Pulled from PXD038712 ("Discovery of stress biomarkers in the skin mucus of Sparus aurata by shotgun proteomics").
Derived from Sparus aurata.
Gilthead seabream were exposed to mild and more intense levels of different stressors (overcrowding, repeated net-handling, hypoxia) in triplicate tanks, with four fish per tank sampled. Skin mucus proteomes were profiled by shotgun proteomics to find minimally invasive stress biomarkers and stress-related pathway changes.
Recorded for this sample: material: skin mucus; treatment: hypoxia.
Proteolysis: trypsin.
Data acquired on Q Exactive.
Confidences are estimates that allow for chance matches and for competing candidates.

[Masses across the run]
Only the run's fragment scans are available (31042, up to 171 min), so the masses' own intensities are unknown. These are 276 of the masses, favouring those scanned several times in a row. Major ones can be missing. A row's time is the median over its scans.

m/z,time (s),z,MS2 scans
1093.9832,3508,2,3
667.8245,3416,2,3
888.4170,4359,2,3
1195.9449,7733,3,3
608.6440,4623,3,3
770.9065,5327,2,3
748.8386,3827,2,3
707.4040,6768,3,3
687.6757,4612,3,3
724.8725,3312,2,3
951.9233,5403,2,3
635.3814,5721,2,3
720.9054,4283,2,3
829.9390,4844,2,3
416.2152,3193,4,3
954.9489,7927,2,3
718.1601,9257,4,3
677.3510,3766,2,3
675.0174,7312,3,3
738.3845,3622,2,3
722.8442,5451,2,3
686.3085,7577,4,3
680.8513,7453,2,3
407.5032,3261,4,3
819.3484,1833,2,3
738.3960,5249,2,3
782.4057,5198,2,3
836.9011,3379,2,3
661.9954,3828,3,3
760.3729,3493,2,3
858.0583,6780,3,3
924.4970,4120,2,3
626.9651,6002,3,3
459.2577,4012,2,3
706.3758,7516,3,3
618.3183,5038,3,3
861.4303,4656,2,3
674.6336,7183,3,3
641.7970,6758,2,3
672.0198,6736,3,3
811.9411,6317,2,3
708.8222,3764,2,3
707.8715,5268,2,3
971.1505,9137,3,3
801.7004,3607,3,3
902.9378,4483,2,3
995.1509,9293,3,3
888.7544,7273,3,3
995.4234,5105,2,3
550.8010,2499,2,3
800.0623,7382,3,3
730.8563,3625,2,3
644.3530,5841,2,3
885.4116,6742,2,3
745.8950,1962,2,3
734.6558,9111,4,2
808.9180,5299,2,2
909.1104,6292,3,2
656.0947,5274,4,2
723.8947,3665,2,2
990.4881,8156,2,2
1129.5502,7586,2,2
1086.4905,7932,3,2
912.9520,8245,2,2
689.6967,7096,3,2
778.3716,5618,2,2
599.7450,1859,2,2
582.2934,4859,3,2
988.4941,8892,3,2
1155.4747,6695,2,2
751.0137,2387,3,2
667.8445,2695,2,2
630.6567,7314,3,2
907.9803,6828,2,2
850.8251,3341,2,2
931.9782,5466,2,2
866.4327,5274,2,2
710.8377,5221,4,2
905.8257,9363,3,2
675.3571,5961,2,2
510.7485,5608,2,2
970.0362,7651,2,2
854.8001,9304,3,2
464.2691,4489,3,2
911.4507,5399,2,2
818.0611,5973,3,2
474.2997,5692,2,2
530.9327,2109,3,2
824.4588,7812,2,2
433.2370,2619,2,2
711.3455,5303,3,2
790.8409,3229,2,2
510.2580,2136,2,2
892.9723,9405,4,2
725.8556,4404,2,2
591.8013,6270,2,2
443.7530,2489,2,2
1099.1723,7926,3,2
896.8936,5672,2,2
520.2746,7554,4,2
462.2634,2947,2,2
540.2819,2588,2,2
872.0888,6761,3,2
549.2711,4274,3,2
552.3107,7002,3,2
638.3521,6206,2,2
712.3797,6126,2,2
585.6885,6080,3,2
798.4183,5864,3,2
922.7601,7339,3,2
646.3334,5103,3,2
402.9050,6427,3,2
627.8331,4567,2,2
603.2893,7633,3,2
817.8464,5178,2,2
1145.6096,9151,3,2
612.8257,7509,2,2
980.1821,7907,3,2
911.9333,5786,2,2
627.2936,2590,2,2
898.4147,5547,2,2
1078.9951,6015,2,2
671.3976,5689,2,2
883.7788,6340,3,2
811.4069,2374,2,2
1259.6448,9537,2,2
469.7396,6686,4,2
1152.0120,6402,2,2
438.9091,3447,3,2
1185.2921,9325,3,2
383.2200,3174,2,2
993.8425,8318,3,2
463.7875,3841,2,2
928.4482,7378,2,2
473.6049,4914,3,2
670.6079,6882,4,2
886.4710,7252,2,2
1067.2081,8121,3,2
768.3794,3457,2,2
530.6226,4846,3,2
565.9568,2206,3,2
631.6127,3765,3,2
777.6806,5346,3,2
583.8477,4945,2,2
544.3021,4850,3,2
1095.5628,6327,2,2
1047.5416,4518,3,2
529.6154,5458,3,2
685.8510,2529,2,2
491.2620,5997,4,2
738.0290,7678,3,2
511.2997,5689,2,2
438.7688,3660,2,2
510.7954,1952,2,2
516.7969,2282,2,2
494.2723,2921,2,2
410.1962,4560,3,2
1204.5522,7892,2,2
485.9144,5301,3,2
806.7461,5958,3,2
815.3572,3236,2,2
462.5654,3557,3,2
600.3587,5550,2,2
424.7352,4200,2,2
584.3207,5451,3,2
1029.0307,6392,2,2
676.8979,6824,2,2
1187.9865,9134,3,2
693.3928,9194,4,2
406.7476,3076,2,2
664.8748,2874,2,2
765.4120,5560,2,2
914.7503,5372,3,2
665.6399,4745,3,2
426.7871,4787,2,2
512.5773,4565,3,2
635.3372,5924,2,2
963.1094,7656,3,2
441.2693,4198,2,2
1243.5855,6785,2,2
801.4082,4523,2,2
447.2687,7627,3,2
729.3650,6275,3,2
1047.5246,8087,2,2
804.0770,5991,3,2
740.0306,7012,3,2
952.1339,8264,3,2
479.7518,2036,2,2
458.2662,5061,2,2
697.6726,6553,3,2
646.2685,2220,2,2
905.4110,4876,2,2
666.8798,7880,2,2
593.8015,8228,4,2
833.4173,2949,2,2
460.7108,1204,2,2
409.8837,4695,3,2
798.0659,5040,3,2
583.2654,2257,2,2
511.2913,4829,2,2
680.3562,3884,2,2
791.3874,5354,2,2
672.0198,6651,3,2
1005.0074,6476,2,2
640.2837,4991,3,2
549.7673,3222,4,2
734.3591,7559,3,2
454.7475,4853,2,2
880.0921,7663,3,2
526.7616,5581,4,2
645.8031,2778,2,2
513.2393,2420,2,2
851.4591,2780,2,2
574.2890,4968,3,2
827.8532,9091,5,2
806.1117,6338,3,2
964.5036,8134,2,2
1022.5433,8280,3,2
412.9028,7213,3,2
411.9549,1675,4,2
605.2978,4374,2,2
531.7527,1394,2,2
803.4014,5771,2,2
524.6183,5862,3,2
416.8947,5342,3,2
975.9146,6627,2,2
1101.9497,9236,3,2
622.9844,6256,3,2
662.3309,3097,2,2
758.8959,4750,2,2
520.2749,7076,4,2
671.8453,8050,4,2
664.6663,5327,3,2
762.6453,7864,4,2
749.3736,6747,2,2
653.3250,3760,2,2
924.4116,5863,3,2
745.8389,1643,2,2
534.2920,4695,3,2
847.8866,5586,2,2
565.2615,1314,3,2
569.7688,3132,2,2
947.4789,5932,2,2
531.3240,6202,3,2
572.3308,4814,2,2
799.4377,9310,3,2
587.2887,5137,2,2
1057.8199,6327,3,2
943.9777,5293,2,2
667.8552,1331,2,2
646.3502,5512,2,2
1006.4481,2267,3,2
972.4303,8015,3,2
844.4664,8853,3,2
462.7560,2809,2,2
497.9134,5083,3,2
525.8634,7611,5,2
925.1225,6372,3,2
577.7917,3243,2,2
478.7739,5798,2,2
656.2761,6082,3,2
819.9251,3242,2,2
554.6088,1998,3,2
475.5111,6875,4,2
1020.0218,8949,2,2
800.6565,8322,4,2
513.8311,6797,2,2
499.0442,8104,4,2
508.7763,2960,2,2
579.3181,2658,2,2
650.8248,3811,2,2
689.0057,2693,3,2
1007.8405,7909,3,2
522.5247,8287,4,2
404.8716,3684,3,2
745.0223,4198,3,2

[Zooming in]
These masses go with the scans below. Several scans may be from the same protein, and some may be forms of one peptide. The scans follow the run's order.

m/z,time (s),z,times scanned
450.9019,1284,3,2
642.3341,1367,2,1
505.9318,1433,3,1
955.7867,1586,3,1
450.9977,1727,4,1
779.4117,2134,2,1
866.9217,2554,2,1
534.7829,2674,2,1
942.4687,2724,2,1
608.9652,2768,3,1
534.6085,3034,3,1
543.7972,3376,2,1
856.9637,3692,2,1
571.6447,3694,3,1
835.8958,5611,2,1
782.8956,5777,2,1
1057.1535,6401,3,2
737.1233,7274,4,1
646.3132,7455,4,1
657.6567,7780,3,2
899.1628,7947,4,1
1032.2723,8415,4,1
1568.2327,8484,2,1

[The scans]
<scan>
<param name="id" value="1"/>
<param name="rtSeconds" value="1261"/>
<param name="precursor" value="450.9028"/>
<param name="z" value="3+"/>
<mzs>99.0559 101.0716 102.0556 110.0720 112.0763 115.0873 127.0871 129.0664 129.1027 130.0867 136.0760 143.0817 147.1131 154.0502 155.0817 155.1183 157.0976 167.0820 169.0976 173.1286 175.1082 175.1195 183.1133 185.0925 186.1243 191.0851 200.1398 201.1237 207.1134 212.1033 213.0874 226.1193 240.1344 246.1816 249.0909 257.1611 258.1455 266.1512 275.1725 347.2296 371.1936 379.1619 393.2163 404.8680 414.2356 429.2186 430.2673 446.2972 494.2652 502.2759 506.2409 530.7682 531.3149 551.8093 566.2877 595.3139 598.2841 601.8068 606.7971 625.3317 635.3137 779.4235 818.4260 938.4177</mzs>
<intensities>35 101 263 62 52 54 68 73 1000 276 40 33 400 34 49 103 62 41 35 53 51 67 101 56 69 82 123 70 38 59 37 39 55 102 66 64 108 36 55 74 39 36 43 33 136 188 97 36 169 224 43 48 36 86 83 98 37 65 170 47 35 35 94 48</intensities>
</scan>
Identified fragments:
147.1131  y(1)
246.1816  y(2)
347.2296  y(3)
446.2972  y(4)
818.4260  y(7)
502.2759  y(9)^2
551.8093  y(10)^2
249.0909  b(2)
129.1027  y(1)-H2O
130.0867  y(1)-NH3
185.0925  b(2)-CH4SO
240.1344  int. TVG-H2O
258.1455  int. TVG
101.0716  Q immonium
102.0556  E immonium
Best candidate: M[+15.9949]TVGKDQEVTVK
Estimated confidence: 99%

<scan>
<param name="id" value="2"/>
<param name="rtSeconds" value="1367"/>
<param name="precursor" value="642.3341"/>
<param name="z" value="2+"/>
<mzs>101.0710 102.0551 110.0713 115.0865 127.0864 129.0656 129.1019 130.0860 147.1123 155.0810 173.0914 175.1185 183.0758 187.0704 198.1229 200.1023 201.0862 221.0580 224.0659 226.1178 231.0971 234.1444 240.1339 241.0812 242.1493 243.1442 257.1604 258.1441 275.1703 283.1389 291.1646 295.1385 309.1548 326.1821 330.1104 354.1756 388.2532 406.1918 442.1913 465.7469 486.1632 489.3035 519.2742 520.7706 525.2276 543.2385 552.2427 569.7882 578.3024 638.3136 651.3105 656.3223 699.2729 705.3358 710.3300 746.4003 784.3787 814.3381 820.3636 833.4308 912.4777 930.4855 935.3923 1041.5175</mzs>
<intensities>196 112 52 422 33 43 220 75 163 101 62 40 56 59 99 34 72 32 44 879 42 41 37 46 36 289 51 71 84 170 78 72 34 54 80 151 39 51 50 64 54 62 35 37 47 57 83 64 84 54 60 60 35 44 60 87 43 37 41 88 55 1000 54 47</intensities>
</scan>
Identified fragments:
147.1123  y(1)
275.1703  y(2)
388.2532  y(3)
489.3035  y(4)
746.4003  y(7)
833.4308  y(8)
930.4855  y(9)
465.7469  y(9)^2
578.3024  y(11)^2
129.0656  b(2)
226.1178  b(3)
354.1756  b(4)
129.1019  y(1)-H2O
130.0860  y(1)-NH3
257.1604  y(2)-H2O
258.1441  y(2)-NH3
912.4777  y(9)-H2O
1041.5175  y(10)-NH3
520.7706  y(10)-H2O^2
569.7882  y(11)-NH3^2
101.0710  a(2)
198.1229  a(3)
326.1821  a(4)
127.0864  int. GP-CO
155.0810  int. GP
173.0914  int. AE-CO
183.0758  int. AE-H2O
201.0862  int. AE
231.0971  int. ET
242.1493  int. IQ
283.1389  int. GPQ
442.1913  int. PSGAE
543.2385  int. PSGAET
102.0551  E immonium
Best candidate: AGPQPSGAETIQK
Estimated confidence: 99%

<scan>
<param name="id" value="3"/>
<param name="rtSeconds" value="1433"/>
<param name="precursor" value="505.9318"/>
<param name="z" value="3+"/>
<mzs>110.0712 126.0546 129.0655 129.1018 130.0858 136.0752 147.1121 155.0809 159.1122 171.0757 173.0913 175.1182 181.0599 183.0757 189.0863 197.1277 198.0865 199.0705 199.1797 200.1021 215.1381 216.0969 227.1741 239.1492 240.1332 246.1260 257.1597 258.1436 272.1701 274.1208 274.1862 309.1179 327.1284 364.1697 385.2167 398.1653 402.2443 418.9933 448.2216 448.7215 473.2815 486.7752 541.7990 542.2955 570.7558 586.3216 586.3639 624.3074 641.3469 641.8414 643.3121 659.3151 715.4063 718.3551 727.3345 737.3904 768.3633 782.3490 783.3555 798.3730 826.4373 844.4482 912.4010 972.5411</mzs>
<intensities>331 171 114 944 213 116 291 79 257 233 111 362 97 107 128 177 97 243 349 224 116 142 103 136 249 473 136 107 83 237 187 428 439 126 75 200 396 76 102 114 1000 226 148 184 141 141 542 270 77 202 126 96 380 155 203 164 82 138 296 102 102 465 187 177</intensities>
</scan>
Identified fragments:
175.1182  y(1)
274.1862  y(2)
402.2443  y(3)
473.2815  y(4)
586.3639  y(5)
715.4063  y(6)
844.4482  y(7)
972.5411  y(8)
486.7752  y(8)^2
586.3216  y(10)^2
257.1597  y(2)-NH3
385.2167  y(3)-NH3
826.4373  y(7)-H2O
541.7990  y(9)-H2O^2
542.2955  y(9)-NH3^2
641.3469  y(11)-H2O^2
641.8414  y(11)-NH3^2
199.0705  b(2)-H2O
327.1284  b(3)-H2O
398.1653  b(4)-H2O
783.3555  b(7)-H2O
912.4010  b(8)-H2O
189.0863  a(2)
198.0865  int. SQ-H2O
200.1021  int. QA
216.0969  int. SQ
240.1332  int. KE-H2O
258.1436  int. KE
Best candidate: ESQAQKEELAQVR
Estimated confidence: 99%

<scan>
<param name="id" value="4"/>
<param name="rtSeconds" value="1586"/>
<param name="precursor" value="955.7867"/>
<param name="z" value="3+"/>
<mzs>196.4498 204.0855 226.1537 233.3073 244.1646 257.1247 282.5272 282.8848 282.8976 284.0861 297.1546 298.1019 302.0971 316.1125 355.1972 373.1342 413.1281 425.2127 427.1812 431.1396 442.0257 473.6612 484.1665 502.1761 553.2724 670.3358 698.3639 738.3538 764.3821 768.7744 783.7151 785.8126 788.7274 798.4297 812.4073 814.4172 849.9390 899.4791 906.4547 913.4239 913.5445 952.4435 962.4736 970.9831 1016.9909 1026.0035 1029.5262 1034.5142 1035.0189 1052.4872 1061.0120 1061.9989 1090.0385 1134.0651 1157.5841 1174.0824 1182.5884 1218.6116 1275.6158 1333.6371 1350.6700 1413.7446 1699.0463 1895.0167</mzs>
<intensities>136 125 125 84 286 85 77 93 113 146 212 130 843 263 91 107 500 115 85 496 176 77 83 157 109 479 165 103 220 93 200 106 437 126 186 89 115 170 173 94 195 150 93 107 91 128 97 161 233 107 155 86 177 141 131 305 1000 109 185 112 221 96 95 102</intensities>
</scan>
Identified fragments:
244.1646  y(2)
670.3358  y(6)
798.4297  y(7)
899.4791  y(8)
764.3821  y(13)^2
906.4547  y(16)^2
1034.5142  y(18)^2
1134.0651  y(20)^2
1182.5884  y(21)^2
1275.6158  y(23)^2
316.1125  b(3)
431.1396  b(4)
502.1761  b(5)
226.1537  y(2)-H2O
355.1972  y(3)-H2O
1026.0035  y(18)-NH3^2
1090.0385  y(19)-NH3^2
1174.0824  y(21)-NH3^2
298.1019  b(3)-H2O
413.1281  b(4)-H2O
484.1665  b(5)-H2O
257.1247  int. QQ
284.0861  int. GED-H2O
297.1546  int. PAQ
302.0971  int. GED
373.1342  int. GEDA
425.2127  int. PAQQ
427.1812  int. PAEE
553.2724  int. PAQQQ
1035.0189  y(18)^2 13C
Best candidate: [+42.0106]-SGEDAPAQQQNAVDQKQETKPAEEPK
Estimated confidence: 90%

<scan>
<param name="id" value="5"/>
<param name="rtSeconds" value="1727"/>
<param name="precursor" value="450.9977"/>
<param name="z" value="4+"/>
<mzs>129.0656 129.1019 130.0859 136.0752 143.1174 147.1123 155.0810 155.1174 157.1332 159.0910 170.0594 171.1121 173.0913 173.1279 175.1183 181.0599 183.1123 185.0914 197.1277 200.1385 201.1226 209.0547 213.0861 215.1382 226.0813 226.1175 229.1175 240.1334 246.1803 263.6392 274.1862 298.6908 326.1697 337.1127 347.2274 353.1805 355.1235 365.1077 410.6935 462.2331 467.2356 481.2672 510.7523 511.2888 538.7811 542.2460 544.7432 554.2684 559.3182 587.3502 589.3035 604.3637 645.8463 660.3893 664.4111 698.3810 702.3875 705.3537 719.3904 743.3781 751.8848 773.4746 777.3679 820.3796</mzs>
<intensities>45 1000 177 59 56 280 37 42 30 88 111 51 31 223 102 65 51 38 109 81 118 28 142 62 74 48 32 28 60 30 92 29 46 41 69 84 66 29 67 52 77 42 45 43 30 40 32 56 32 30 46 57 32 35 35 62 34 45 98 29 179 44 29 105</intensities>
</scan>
Identified fragments:
147.1123  y(1)
246.1803  y(2)
347.2274  y(3)
604.3637  y(6)
719.3904  y(7)
481.2672  y(9)^2
538.7811  y(10)^2
589.3035  y(11)^2
645.8463  y(12)^2
751.8848  y(14)^2
171.1121  b(2)
511.2888  b(5)
129.1019  y(1)-H2O
130.0859  y(1)-NH3
215.1382  y(4)-NH3^2
743.3781  y(14)-NH3^2
143.1174  a(2)
326.1697  int. PDI
542.2460  int. PDITD
Best candidate: VAKPDITDNKDGTVTVK
Estimated confidence: 99%

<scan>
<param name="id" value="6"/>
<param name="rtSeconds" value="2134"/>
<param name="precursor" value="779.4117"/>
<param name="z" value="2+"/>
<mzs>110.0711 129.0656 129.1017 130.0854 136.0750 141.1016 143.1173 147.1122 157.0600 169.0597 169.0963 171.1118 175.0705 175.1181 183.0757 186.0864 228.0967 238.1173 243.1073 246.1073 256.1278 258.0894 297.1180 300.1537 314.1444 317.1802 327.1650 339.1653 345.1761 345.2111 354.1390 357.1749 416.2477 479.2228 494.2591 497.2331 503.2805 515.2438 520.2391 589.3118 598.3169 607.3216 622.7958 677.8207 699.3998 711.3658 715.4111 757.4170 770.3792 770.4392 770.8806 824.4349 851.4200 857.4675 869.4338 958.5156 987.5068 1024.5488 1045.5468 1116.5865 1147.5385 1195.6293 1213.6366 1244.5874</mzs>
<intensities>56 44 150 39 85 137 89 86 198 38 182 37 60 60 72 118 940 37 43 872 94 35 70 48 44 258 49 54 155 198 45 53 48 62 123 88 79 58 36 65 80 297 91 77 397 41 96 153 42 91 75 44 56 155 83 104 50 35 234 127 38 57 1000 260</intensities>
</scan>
Identified fragments:
147.1122  y(1)
345.2111  y(3)
416.2477  y(4)
503.2805  y(5)
699.3998  y(7)
770.4392  y(8)
857.4675  y(9)
958.5156  y(10)
1045.5468  y(11)
1116.5865  y(12)
1213.6366  y(13)
607.3216  y(13)^2
175.0705  b(2)
246.1073  b(3)
345.1761  b(4)
129.1017  y(1)-H2O
130.0854  y(1)-NH3
1195.6293  y(13)-H2O
598.3169  y(13)-H2O^2
157.0600  b(2)-H2O
228.0967  b(3)-H2O
327.1650  b(4)-H2O
317.1802  a(4)
141.1016  int. PA-CO
143.1173  int. AV-CO
169.0963  int. PA
171.1118  int. AV
238.1173  int. PAS-H2O
256.1278  int. PAS
357.1749  int. PAST
515.2438  int. PASTSA
Best candidate: SSAVPASTSAPVSAPTK
Estimated confidence: 99%

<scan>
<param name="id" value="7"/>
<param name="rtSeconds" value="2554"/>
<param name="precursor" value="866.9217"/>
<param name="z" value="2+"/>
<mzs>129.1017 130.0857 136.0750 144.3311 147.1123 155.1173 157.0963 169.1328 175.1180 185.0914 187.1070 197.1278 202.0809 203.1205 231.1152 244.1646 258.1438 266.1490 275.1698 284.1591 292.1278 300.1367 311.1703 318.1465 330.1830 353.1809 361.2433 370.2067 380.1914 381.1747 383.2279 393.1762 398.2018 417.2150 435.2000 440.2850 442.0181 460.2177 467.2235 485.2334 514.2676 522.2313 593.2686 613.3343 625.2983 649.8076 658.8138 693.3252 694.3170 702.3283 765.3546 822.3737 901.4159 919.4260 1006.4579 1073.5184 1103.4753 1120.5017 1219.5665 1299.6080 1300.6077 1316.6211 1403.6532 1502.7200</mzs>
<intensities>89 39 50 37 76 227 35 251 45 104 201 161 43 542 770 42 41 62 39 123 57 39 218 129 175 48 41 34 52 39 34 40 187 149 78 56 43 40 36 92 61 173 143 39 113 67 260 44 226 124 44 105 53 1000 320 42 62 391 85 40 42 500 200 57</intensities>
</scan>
Identified fragments:
147.1123  y(1)
275.1698  y(2)
435.2000  y(3)
522.2313  y(4)
593.2686  y(5)
694.3170  y(6)
765.3546  y(7)
822.3737  y(8)
919.4260  y(9)
460.2177  y(9)^2
1006.4579  y(10)
1120.5017  y(11)
1219.5665  y(12)
1316.6211  y(13)
658.8138  y(13)^2
1403.6532  y(14)
702.3283  y(14)^2
1502.7200  y(15)
231.1152  b(2)
330.1830  b(3)
417.2150  b(4)
514.2676  b(5)
613.3343  b(6)
129.1017  y(1)-H2O
130.0857  y(1)-NH3
258.1438  y(2)-NH3
901.4159  y(9)-H2O
1103.4753  y(11)-NH3
649.8076  y(13)-H2O^2
693.3252  y(14)-H2O^2
203.1205  a(2)
157.0963  int. SP-CO
169.1328  int. PV-CO
185.0914  int. SP
187.1070  int. VS
197.1278  int. PV
202.0809  int. NS
266.1490  int. VSP-H2O
284.1591  int. VSP
300.1367  int. MVS-H2O
311.1703  int. PVN
318.1465  int. MVS
383.2279  int. VSPV
398.2018  int. SPVN
485.2334  int. PGATAS
Best candidate: VMVSPVNSPGATASC[+57.0215]QK
Estimated confidence: 99%

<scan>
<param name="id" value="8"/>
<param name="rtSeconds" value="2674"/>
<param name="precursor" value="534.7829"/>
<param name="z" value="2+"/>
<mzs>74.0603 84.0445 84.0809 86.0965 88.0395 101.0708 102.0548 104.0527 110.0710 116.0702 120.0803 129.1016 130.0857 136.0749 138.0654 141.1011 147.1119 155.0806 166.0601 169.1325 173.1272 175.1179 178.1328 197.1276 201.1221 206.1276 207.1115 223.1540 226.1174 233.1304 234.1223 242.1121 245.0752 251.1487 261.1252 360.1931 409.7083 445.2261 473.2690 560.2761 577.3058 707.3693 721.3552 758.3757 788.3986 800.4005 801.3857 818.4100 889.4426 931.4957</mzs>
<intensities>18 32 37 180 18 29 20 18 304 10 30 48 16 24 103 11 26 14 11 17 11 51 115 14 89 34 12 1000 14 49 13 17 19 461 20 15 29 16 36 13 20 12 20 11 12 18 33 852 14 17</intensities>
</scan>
Identified fragments:
175.1179  y(1)
577.3058  y(5)
721.3552  y(7)
818.4100  y(8)
409.7083  y(8)^2
931.4957  y(9)
251.1487  b(2)
560.2761  y(5)-NH3
800.4005  y(8)-H2O
801.3857  y(8)-NH3
223.1540  a(2)
155.0806  int. PG
242.1121  int. PGS
86.0965  L/I immonium
110.0710  H immonium
120.0803  F immonium
Best candidate: HIPGSPFSAR
Estimated confidence: 99%

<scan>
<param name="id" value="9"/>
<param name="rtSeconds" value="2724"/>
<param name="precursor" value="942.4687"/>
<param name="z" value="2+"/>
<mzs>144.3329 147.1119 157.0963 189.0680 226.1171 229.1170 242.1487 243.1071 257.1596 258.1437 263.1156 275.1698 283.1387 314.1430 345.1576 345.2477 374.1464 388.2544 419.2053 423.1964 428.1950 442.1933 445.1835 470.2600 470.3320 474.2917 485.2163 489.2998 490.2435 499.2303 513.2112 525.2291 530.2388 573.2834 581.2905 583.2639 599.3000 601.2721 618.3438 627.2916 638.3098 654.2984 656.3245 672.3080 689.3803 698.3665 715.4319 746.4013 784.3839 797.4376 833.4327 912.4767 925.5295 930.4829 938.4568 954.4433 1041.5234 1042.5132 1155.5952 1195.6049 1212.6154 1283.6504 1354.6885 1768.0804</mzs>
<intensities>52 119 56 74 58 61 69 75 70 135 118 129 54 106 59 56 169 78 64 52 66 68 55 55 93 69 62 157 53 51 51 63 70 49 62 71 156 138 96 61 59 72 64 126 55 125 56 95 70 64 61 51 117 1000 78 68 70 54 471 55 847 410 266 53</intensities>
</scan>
Against scan 2, the neutral mass is about 600.27 Da heavier. Shared peaks include scan 2's y(1), y(2), y(3), y(4), y(7), y(8) and y(9). Shifted by that mass: scan 2's b(4) to 954.4433 (b(11) here).
Identified fragments:
147.1119  y(1)
275.1698  y(2)
388.2544  y(3)
489.2998  y(4)
618.3438  y(5)
689.3803  y(6)
746.4013  y(7)
833.4327  y(8)
930.4829  y(9)
1155.5952  y(11)
1212.6154  y(12)
1283.6504  y(13)
1354.6885  y(14)
157.0963  b(2)
345.1576  b(4)
530.2388  b(6)
601.2721  b(7)
672.3080  b(8)
954.4433  b(11)
257.1596  y(2)-H2O
258.1437  y(2)-NH3
912.4767  y(9)-H2O
1041.5234  y(10)-NH3
513.2112  b(6)-NH3
583.2639  b(7)-H2O
654.2984  b(8)-H2O
189.0680  int. MG
226.1171  int. PQ
242.1487  int. IQ
243.1071  int. GGQ
283.1387  int. GPQ
314.1430  int. GGQA
374.1464  int. MGGQ
442.1933  int. PSGAE
Best candidate: GVMGGQAAGPQPSGAETIQK
Estimated confidence: 99%

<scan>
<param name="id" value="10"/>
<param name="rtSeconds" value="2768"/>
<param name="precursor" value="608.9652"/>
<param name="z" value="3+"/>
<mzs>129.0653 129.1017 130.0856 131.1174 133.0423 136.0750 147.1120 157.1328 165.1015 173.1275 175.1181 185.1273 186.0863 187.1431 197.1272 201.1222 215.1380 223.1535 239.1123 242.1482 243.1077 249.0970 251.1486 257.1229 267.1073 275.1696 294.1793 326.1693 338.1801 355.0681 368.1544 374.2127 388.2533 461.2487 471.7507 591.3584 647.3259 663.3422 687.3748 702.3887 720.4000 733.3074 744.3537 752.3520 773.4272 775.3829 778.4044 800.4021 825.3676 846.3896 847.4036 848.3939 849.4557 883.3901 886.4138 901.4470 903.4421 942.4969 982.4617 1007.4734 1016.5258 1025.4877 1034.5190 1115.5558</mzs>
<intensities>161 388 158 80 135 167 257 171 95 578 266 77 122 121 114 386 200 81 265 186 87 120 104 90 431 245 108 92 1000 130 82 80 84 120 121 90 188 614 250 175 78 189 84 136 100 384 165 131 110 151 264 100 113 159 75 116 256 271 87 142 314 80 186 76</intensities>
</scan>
Identified fragments:
175.1181  y(1)
338.1801  y(2)
663.3422  y(5)
800.4021  y(6)
901.4470  y(7)
267.1073  b(2)
368.1544  b(3)
825.3676  b(8)
1025.4877  b(10)
744.3537  b(14)^2
249.0970  b(2)-H2O
1007.4734  b(10)-H2O
239.1123  a(2)
326.1693  int. PID
136.0750  Y immonium
Best candidate: HETITEGGVTHPIDYR
Estimated confidence: 99%
Apparently also in the isolation window: KHEEDIMVLDDQNNK, 3+, precursor 609.96. Ions: y(1) 147.1120, y(6) 733.3074, b(6) 752.3520, y(7) 846.3896, b(7) 883.3901, b(8) 982.4617

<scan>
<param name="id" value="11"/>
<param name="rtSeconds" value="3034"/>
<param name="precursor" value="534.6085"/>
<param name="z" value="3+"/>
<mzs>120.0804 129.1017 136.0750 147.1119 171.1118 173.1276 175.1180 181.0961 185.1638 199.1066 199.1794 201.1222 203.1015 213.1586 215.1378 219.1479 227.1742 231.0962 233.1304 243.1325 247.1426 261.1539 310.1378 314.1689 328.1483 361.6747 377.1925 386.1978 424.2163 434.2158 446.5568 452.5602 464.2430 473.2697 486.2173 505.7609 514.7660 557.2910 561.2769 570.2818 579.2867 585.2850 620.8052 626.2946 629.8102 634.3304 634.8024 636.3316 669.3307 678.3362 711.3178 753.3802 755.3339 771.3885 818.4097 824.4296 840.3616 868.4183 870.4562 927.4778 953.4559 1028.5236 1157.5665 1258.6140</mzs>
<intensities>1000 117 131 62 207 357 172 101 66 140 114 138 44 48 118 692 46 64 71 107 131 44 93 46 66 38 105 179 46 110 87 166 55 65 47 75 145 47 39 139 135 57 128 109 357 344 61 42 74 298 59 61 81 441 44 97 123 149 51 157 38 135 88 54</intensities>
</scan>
Identified fragments:
175.1180  y(1)
434.2158  y(3)
634.3304  y(5)
771.3885  y(6)
386.1978  y(6)^2
870.4562  y(7)
927.4778  y(8)
464.2430  y(8)^2
1028.5236  y(9)
514.7660  y(9)^2
1157.5665  y(10)
579.2867  y(10)^2
1258.6140  y(11)
629.8102  y(11)^2
678.3362  y(12)^2
452.5602  y(12)^3
247.1426  b(2)
753.3802  y(6)-H2O
377.1925  y(6)-H2O^2
505.7609  y(9)-H2O^2
570.2818  y(10)-H2O^2
620.8052  y(11)-H2O^2
669.3307  y(12)-H2O^2
219.1479  a(2)
171.1118  int. PT-CO
173.1276  int. TV-CO
181.0961  int. PT-H2O
199.1066  int. PT
201.1222  int. TV
203.1015  int. TE-CO
231.0962  int. TE
310.1378  int. PTE-H2O
328.1483  int. PTE
486.2173  int. PTETG
585.2850  int. PTETGV
120.0804  F immonium
Best candidate: FVPTETGVHTVC[+57.0215]VR
Estimated confidence: 99%

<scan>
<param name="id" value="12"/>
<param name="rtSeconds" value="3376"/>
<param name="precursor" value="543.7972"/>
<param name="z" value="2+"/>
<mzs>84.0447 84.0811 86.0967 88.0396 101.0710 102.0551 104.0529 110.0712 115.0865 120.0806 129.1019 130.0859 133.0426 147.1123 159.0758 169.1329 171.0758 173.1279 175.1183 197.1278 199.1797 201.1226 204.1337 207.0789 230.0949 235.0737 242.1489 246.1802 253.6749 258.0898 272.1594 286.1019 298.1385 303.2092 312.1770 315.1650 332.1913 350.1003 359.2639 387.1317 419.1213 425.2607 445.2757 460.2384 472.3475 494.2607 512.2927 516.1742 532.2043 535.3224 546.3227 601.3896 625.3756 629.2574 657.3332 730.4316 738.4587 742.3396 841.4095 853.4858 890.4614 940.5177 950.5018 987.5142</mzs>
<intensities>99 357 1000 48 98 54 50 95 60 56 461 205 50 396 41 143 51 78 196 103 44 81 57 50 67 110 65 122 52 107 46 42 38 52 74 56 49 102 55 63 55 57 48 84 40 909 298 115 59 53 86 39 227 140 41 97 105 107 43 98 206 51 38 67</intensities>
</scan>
Identified fragments:
147.1123  y(1)
246.1802  y(2)
359.2639  y(3)
472.3475  y(4)
601.3896  y(5)
730.4316  y(6)
890.4614  y(7)
987.5142  y(8)
494.2607  y(8)^2
197.1278  b(2)
841.4095  b(7)
129.1019  y(1)-H2O
130.0859  y(1)-NH3
169.1329  a(2)
230.0949  int. PC[+57.0215]-CO
258.0898  int. PC[+57.0215]
387.1317  int. PC[+57.0215]E
419.1213  int. C[+57.0215]EE
516.1742  int. PC[+57.0215]EE
532.2043  int. C[+57.0215]EEI
629.2574  int. PC[+57.0215]EEI
742.3396  int. PC[+57.0215]EEIL
84.0447  E-H2O immonium
84.0811  K-NH3 immonium
86.0967  L/I immonium
102.0551  E immonium
133.0426  C(cam) immonium
Best candidate: VPC[+57.0215]EEILVK
Estimated confidence: 99%

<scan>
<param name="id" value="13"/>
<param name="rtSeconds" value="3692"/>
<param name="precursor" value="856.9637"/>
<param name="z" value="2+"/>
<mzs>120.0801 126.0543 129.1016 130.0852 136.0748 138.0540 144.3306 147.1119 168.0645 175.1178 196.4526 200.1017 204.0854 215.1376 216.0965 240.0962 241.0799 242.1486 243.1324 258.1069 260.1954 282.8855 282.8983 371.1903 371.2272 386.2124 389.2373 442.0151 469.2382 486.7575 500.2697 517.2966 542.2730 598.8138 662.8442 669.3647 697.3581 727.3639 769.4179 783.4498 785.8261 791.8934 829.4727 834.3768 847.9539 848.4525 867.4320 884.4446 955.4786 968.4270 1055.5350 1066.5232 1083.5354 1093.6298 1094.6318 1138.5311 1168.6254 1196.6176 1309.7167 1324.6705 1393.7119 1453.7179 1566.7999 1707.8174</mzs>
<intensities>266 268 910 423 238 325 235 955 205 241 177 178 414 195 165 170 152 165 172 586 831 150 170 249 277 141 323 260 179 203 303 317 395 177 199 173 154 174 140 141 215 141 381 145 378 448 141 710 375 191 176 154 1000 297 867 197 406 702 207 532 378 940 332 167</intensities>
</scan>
Identified fragments:
147.1119  y(1)
260.1954  y(2)
389.2373  y(3)
517.2966  y(4)
829.4727  y(7)
243.1324  b(2)
769.4179  b(6)
884.4446  b(7)
955.4786  b(8)
1083.5354  b(9)
542.2730  b(9)^2
1196.6176  b(10)
598.8138  b(10)^2
1324.6705  b(11)
662.8442  b(11)^2
1453.7179  b(12)
727.3639  b(12)^2
1566.7999  b(13)
129.1016  y(1)-H2O
130.0852  y(1)-NH3
371.2272  y(3)-H2O
500.2697  y(4)-NH3
1055.5350  y(9)-NH3
469.2382  b(8)-H2O^2
215.1376  a(2)
1168.6254  a(10)
847.9539  prec-H2O^2
848.4525  prec-NH3^2
200.1017  int. AQ
240.0962  int. EQ-H2O
242.1486  int. QI
258.1069  int. EQ
371.1903  int. IQE
Best candidate: ELIREQDAQIQELK
Estimated confidence: 99%

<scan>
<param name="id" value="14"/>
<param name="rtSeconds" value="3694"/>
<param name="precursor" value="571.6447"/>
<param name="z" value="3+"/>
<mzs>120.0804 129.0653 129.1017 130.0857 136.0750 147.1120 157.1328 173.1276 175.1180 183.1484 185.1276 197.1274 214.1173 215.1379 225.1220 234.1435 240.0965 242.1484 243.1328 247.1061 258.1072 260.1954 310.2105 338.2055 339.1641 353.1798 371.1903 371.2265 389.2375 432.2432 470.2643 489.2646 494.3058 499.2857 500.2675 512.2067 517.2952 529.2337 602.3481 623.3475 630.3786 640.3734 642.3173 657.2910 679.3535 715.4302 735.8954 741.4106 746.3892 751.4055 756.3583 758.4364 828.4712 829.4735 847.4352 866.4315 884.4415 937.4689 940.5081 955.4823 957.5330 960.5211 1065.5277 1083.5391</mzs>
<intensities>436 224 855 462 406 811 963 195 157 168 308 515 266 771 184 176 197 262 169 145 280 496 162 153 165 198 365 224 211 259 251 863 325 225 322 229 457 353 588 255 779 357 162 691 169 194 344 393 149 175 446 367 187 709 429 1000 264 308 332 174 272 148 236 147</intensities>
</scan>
The same neutral mass as scan 13, in a different charge state and at about the same time. The peaks in common include that scan's b(7), b(8), b(9), y(1), y(2), y(3), y(4) and y(7).
Identified fragments:
147.1120  y(1)
260.1954  y(2)
389.2375  y(3)
517.2952  y(4)
630.3786  y(5)
758.4364  y(6)
829.4735  y(7)
679.3535  y(11)^2
735.8954  y(12)^2
243.1328  b(2)
884.4415  b(7)
955.4823  b(8)
1083.5391  b(9)
129.1017  y(1)-H2O
130.0857  y(1)-NH3
371.2265  y(3)-H2O
499.2857  y(4)-H2O
500.2675  y(4)-NH3
741.4106  y(6)-NH3
225.1220  b(2)-H2O
338.2055  b(3)-H2O
494.3058  b(4)-H2O
623.3475  b(5)-H2O
751.4055  b(6)-H2O
866.4315  b(7)-H2O
937.4689  b(8)-H2O
1065.5277  b(9)-H2O
215.1379  a(2)
240.0965  int. EQ-H2O
242.1484  int. QI
258.1072  int. EQ
353.1798  int. IQE-H2O
371.1903  int. IQE
529.2337  int. REQD
Best candidate: ELIREQDAQIQELK
Estimated confidence: 99%

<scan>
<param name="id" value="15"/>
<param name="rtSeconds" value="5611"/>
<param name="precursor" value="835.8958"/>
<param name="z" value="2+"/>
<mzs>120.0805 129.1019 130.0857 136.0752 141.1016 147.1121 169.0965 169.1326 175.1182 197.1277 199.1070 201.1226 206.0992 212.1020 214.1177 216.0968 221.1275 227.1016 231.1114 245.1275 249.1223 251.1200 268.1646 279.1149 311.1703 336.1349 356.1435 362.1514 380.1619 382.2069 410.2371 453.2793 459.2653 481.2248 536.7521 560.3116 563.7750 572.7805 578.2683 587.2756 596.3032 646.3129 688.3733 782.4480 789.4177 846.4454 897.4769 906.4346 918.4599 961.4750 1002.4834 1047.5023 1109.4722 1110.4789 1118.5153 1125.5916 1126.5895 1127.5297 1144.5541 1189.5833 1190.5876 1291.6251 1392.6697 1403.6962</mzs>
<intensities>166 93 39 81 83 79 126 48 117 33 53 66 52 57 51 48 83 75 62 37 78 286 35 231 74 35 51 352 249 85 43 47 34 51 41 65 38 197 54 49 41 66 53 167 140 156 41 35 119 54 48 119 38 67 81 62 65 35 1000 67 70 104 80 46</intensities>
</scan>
Identified fragments:
175.1182  y(1)
459.2653  y(4)
560.3116  y(5)
688.3733  y(6)
789.4177  y(7)
918.4599  y(8)
1047.5023  y(9)
1144.5541  y(10)
572.7805  y(10)^2
1291.6251  y(11)
646.3129  y(11)^2
1392.6697  y(12)
279.1149  b(2)
380.1619  b(3)
1127.5297  y(10)-NH3
563.7750  y(10)-H2O^2
362.1514  b(3)-H2O
251.1200  a(2)
199.1070  int. PE-CO
214.1177  int. NV
221.1275  int. FT-CO
227.1016  int. PE
231.1114  int. FT-H2O
245.1275  int. FP
249.1223  int. FT
356.1435  int. PEE
120.0805  F immonium
Best candidate: MFTFPEETQTANVR
Estimated confidence: 99%

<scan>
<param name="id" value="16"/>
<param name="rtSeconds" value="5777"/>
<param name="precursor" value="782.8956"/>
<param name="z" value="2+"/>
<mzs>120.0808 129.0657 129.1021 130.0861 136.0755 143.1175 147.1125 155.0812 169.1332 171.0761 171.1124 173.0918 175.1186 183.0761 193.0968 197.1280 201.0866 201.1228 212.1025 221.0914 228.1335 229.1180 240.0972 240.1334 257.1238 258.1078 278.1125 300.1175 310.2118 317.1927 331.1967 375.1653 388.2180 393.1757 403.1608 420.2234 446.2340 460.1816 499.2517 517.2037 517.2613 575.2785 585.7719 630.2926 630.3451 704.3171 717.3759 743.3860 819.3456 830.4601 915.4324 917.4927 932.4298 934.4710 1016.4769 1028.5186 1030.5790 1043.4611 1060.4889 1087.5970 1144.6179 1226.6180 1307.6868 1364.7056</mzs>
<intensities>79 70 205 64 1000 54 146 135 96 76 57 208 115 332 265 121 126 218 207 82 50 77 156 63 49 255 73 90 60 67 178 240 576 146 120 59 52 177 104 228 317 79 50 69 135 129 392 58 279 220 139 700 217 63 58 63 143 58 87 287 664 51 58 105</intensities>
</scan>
Identified fragments:
147.1125  y(1)
331.1967  y(3)
388.2180  y(4)
517.2613  y(5)
630.3451  y(6)
717.3759  y(7)
830.4601  y(8)
917.4927  y(9)
1030.5790  y(10)
1087.5970  y(11)
1144.6179  y(12)
1307.6868  y(13)
1364.7056  y(14)
201.0866  b(2)
258.1078  b(3)
129.1021  y(1)-H2O
130.0861  y(1)-NH3
499.2517  y(5)-H2O
183.0761  b(2)-H2O
240.0972  b(3)-H2O
403.1608  b(4)-H2O
460.1816  b(5)-H2O
517.2037  b(6)-H2O
630.2926  b(7)-H2O
173.0918  a(2)
129.0657  int. AG
143.1175  int. GL-CO
155.0812  int. GP
171.1124  int. GL
193.0968  int. GY-CO
201.1228  int. LS
221.0914  int. GY
228.1335  int. GGL
278.1125  int. GYG
136.0755  Y immonium
Best candidate: EAGYGGLSLSIEGPSK
Estimated confidence: 99%

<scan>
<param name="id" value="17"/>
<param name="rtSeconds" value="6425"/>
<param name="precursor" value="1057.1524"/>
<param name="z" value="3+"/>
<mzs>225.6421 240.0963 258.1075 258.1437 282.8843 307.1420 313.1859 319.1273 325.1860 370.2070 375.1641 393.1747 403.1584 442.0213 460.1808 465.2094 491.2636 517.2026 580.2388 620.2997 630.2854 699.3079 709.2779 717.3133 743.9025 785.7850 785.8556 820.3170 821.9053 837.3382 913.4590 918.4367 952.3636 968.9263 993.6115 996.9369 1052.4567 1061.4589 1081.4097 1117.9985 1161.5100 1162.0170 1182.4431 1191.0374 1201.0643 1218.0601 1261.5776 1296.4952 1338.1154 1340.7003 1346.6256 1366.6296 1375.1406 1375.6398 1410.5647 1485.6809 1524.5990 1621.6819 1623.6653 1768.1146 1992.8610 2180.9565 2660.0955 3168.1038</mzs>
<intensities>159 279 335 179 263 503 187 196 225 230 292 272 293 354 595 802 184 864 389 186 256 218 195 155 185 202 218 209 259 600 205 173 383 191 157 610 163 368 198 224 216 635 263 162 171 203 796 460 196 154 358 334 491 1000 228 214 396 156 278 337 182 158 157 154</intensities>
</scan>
Identified fragments:
307.1420  y(2)
465.2094  y(4)
580.2388  y(5)
709.2779  y(6)
837.3382  y(7)
952.3636  y(8)
1081.4097  y(9)
1182.4431  y(10)
1296.4952  y(11)
1524.5990  y(13)
1623.6653  y(14)
1992.8610  y(18)
996.9369  y(18)^2
1061.4589  y(19)^2
1117.9985  y(20)^2
1161.5100  y(21)^2
1218.0601  y(22)^2
1261.5776  y(23)^2
1346.6256  y(25)^2
1375.1406  y(26)^2
258.1075  b(3)
820.3170  y(7)-NH3
1052.4567  y(19)-H2O^2
1338.1154  y(25)-NH3^2
1366.6296  y(26)-NH3^2
240.0963  b(3)-H2O
403.1584  b(4)-H2O
460.1808  b(5)-H2O
517.2026  b(6)-H2O
630.2854  b(7)-H2O
717.3133  b(8)-H2O
258.1437  int. GLS
313.1859  int. PSK
370.2070  int. GPSK
1375.6398  y(26)^2 13C
Best candidate: EAGYGGLSLSIEGPSKVDINTEDQEDGTC[+57.0215]K
Estimated confidence: 99%

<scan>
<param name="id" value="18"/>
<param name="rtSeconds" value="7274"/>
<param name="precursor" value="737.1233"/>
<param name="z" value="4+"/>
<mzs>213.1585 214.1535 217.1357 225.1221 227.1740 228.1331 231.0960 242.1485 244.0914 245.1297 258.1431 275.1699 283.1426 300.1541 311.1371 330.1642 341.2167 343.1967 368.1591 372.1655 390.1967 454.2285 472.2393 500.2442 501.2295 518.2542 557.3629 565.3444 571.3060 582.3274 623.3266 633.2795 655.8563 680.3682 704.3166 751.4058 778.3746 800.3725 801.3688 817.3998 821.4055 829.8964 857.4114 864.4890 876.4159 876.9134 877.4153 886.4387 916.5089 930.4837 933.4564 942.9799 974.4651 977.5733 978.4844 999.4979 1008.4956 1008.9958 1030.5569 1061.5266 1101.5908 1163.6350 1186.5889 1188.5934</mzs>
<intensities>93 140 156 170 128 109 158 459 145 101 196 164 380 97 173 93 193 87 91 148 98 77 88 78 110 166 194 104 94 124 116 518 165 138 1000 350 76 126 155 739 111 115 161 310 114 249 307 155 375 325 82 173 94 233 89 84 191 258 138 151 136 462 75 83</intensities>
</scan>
Identified fragments:
275.1699  y(2)
390.1967  y(3)
518.2542  y(4)
633.2795  y(5)
704.3166  y(6)
817.3998  y(7)
930.4837  y(8)
1061.5266  y(9)
242.1485  b(2)
343.1967  b(3)
472.2393  b(4)
571.3060  b(5)
829.8964  b(14)^2
886.4387  b(15)^2
942.9799  b(16)^2
1008.4956  b(17)^2
258.1431  y(2)-NH3
500.2442  y(4)-H2O
501.2295  y(4)-NH3
800.3725  y(7)-NH3
225.1221  b(2)-NH3
454.2285  b(4)-H2O
999.4979  b(17)-H2O^2
214.1535  a(2)
217.1357  int. LM-CO
227.1740  int. LL
228.1331  int. VQ
231.0960  int. TE
244.0914  int. QD
245.1297  int. LM
300.1541  int. LAD
330.1642  int. TEV
1008.9958  b(17)^2 13C
Best candidate: LQTEVQESKKEQDDLLMLLADQDQK
Estimated confidence: 99%

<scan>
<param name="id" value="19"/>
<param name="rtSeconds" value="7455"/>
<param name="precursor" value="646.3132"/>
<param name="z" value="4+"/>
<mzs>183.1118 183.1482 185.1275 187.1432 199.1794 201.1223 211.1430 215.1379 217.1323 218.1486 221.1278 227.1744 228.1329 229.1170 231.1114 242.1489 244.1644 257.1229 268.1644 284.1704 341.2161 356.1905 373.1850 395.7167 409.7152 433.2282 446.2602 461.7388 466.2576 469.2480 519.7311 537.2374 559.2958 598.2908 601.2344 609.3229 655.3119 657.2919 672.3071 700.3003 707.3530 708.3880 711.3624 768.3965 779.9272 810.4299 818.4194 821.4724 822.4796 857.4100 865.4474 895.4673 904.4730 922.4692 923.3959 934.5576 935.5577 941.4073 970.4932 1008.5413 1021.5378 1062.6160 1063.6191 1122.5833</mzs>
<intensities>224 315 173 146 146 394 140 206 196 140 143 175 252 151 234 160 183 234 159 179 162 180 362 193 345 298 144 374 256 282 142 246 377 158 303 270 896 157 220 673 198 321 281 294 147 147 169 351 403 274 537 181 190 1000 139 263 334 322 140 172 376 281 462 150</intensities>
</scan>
Identified fragments:
284.1704  y(2)
469.2480  y(5)
598.2908  y(6)
655.3119  y(7)
768.3965  y(8)
865.4474  y(9)
433.2282  y(9)^2
922.4692  y(10)
461.7388  y(10)^2
1021.5378  y(11)
1122.5833  y(12)
601.2344  b(5)
700.3003  b(6)
941.4073  b(9)
519.7311  b(10)^2
657.2919  b(12)^2
923.3959  b(9)-H2O
672.3071  a(6)
268.1644  int. GPL
373.1850  int. PFQ
Best candidate: YN[+0.9840]GQHVPGSPFQFTVGPLGEGGAHK
Estimated confidence: 95%

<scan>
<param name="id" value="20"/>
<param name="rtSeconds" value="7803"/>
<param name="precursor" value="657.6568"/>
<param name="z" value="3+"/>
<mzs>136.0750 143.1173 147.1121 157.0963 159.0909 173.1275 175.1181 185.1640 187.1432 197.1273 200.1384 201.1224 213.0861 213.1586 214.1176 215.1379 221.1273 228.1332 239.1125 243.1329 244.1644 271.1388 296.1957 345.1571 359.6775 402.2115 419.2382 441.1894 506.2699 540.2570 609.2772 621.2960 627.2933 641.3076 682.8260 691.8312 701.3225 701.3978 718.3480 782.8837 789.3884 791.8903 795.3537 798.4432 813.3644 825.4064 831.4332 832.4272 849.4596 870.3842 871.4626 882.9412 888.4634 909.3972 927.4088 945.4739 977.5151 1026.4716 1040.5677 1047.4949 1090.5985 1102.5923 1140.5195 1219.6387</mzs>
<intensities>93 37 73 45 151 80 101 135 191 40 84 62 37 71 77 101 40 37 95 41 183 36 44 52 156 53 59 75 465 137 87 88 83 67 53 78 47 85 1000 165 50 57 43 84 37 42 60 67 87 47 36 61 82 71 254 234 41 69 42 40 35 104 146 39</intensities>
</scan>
Identified fragments:
175.1181  y(1)
419.2382  y(3)
506.2699  y(4)
621.2960  y(5)
718.3480  y(6)
359.6775  y(6)^2
831.4332  y(7)
945.4739  y(8)
239.1125  b(2)
441.1894  b(4)
540.2570  b(5)
627.2933  b(6)
813.3644  b(7)
870.3842  b(8)
927.4088  b(9)
1026.4716  b(10)
1140.5195  b(11)
402.2115  y(3)-NH3
701.3225  y(6)-NH3
609.2772  b(6)-H2O
795.3537  b(7)-H2O
909.3972  b(9)-H2O
157.0963  int. GV
200.1384  int. NI-CO
213.0861  int. PD
214.1176  int. VN
228.1332  int. NI
271.1388  int. GVN
159.0909  W immonium
Best candidate: HTAMVSWGGVNIPDSPFR
Estimated confidence: 99%

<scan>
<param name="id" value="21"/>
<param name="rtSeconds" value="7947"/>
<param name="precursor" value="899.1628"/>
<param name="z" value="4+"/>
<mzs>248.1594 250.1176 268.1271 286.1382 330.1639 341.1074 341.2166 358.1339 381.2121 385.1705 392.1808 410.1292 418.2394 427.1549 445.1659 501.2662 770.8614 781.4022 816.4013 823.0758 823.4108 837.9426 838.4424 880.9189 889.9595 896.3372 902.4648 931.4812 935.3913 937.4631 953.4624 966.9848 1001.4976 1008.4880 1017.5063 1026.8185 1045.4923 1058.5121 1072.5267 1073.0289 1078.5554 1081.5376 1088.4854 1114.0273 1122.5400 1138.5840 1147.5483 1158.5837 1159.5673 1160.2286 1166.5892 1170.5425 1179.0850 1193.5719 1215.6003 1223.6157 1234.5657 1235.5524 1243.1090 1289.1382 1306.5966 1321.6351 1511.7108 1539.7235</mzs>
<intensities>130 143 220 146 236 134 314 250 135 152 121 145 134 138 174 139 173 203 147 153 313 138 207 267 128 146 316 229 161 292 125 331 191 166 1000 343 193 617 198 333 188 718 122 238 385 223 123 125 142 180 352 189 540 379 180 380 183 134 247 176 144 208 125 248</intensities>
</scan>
Identified fragments:
781.4022  y(12)^2
837.9426  y(13)^2
902.4648  y(14)^2
966.9848  y(15)^2
1017.5063  y(16)^2
1081.5376  y(17)^2
1166.5892  y(19)^2
1223.6157  y(20)^2
1289.1382  y(21)^2
358.1339  b(3)
445.1659  b(4)
1045.4923  y(8)-H2O
1072.5267  y(17)-H2O^2
1073.0289  y(17)-NH3^2
341.1074  b(3)-NH3
427.1549  b(4)-H2O
838.4424  y(13)^2 13C
Best candidate: DNQSQGDGSQMNGLQTEELTQLREEMEELRK
Estimated confidence: 90%

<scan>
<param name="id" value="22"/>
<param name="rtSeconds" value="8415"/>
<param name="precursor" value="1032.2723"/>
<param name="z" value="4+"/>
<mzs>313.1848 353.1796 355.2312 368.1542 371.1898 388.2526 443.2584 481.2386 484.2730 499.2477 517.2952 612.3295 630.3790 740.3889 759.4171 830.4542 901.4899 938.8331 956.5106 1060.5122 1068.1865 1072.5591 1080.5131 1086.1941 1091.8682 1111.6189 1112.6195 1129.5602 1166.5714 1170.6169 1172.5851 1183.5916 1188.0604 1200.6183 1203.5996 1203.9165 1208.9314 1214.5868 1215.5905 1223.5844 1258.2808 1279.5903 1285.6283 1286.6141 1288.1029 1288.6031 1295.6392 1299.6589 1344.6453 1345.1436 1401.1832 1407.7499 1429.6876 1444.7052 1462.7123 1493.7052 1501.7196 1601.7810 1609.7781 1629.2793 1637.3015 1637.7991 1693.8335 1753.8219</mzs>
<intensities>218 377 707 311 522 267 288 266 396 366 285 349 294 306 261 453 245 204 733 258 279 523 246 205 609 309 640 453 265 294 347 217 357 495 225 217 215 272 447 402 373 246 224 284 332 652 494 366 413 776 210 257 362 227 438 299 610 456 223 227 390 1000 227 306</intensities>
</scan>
Identified fragments:
388.2526  y(3)
517.2952  y(4)
630.3790  y(5)
759.4171  y(6)
830.4542  y(7)
901.4899  y(8)
1072.5591  y(10)
1200.6183  y(11)
1429.6876  y(13)
1080.5131  y(19)^2
1188.0604  y(21)^2
1223.5844  y(22)^2
1288.1029  y(23)^2
1344.6453  y(24)^2
1401.1832  y(25)^2
1444.7052  y(26)^2
1501.7196  y(27)^2
1601.7810  y(29)^2
1068.1865  y(29)^3
1637.3015  y(30)^2
1091.8682  y(30)^3
1693.8335  y(31)^2
1129.5602  y(31)^3
1295.6392  y(35)^3
355.2312  b(3)
484.2730  b(4)
612.3295  b(5)
740.3889  b(6)
1203.9165  b(33)^3
1183.5916  y(11)-NH3
1214.5868  y(22)-H2O^2
1279.5903  y(23)-NH3^2
313.1848  int. QLA
353.1796  int. QLE-H2O
371.1898  int. QLE
499.2477  int. QLEQ
1288.6031  y(23)^2 13C
1345.1436  y(24)^2 13C
1637.7991  y(30)^2 13C
Best candidate: IQLEQQLASINSLLEASQTKKEEDNDQGNAAELEQLK
Estimated confidence: 99%

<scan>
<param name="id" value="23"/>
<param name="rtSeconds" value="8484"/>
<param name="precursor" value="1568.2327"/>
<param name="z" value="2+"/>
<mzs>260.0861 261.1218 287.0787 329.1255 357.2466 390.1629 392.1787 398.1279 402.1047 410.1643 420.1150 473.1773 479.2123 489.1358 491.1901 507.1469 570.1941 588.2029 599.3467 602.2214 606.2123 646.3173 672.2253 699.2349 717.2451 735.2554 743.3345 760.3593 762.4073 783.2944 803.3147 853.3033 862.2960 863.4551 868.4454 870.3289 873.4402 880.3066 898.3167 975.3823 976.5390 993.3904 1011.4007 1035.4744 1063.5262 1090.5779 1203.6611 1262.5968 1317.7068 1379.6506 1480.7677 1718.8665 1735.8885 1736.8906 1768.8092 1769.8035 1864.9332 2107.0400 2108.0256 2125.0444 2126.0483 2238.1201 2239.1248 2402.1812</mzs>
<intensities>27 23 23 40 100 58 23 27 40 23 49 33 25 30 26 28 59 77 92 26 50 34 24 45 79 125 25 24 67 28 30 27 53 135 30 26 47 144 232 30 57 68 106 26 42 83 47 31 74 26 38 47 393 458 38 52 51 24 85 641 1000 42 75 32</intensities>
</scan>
Identified fragments:
357.2466  y(3)
599.3467  y(6)
762.4073  y(7)
863.4551  y(8)
976.5390  y(9)
1090.5779  y(10)
1203.6611  y(11)
1317.7068  y(12)
1480.7677  y(13)
1735.8885  y(16)
868.4454  y(16)^2
1864.9332  y(17)
2125.0444  y(19)
2238.1201  y(20)
260.0861  b(3)
420.1150  b(4)
507.1469  b(5)
606.2123  b(6)
735.2554  b(7)
898.3167  b(8)
1011.4007  b(9)
1718.8665  y(16)-NH3
2107.0400  y(19)-H2O
2108.0256  y(19)-NH3
402.1047  b(4)-H2O
489.1358  b(5)-H2O
588.2029  b(6)-H2O
717.2451  b(7)-H2O
880.3066  b(8)-H2O
993.3904  b(9)-H2O
870.3289  a(8)
261.1218  int. PY
390.1629  int. PYE
392.1787  int. VEY
479.2123  int. SVEY
646.3173  int. PGTYNL
1736.8906  y(16) 13C
2126.0483  y(19) 13C
2239.1248  y(20) 13C
Best candidate: DGSC[+57.0215]SVEYIPYEPGTYNLNITYGGQPIK
Estimated confidence: 99%

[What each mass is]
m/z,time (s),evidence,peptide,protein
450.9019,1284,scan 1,M[+15.9949]TVGKDQEVTVK,flna
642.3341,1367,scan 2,AGPQPSGAETIQK,USO1
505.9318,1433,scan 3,ESQAQKEELAQVR,RRBP1
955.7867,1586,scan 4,[+42.0106]-SGEDAPAQQQNAVDQKQETKPAEEPK,VAT1
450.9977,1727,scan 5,VAKPDITDNKDGTVTVK,flna
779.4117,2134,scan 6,SSAVPASTSAPVSAPTK,RRBP1
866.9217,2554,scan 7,VMVSPVNSPGATASC[+57.0215]QK,USO1
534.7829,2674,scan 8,HIPGSPFSAR,flna
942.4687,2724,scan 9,GVMGGQAAGPQPSGAETIQK,USO1
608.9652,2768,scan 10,HETITEGGVTHPIDYR,VAT1
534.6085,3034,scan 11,FVPTETGVHTVC[+57.0215]VR,flna
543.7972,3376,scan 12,VPC[+57.0215]EEILVK,flna
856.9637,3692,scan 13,ELIREQDAQIQELK,USO1
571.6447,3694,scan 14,ELIREQDAQIQELK,USO1
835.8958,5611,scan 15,MFTFPEETQTANVR,Pentraxin (PTX) domain-containing protein (A0A671TR26)
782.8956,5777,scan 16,EAGYGGLSLSIEGPSK,flna
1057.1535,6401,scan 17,EAGYGGLSLSIEGPSKVDINTEDQEDGTC[+57.0215]K,flna
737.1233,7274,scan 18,LQTEVQESKKEQDDLLMLLADQDQK,USO1
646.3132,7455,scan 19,YN[+0.9840]GQHVPGSPFQFTVGPLGEGGAHK,flna
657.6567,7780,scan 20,HTAMVSWGGVNIPDSPFR,flna
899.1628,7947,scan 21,DNQSQGDGSQMNGLQTEELTQLREEMEELRK,USO1
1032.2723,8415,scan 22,IQLEQQLASINSLLEASQTKKEEDNDQGNAAELEQLK,RRBP1
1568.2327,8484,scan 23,DGSC[+57.0215]SVEYIPYEPGTYNLNITYGGQPIK,flna

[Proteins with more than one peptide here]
- Scans 1, 5, 8, 11, 12, 16, 17, 19, 20 and 23: 10 peptides of Filamin A (flna, A0A671TL89). These scans cover residues 745-762, 985-996, 1340-1367, 1732-1748, 1859-1868, 1991-2020, 2119-2157 and 2514-2522 of its 2561 residues.
- Scans 2, 7, 9, 13, 14, 18 and 21: 6 peptides of General vesicular transport factor p115 (USO1, A0A671WUZ8). These scans cover residues 6-25, 311-327, 684-697, 738-768 and 911-935 of its 980 residues.
- Scans 3, 6 and 22: 3 peptides of Ribosome binding protein 1a (RRBP1, A0A671YV38). These scans cover residues 185-201, 609-645 and 935-947 of its 1092 residues.
- Scans 4 and 10: 2 peptides of Vesicle amine transport 1 (VAT1, A0A671W5S6). These scans cover residues 2-27 and 236-251 of its 467 residues.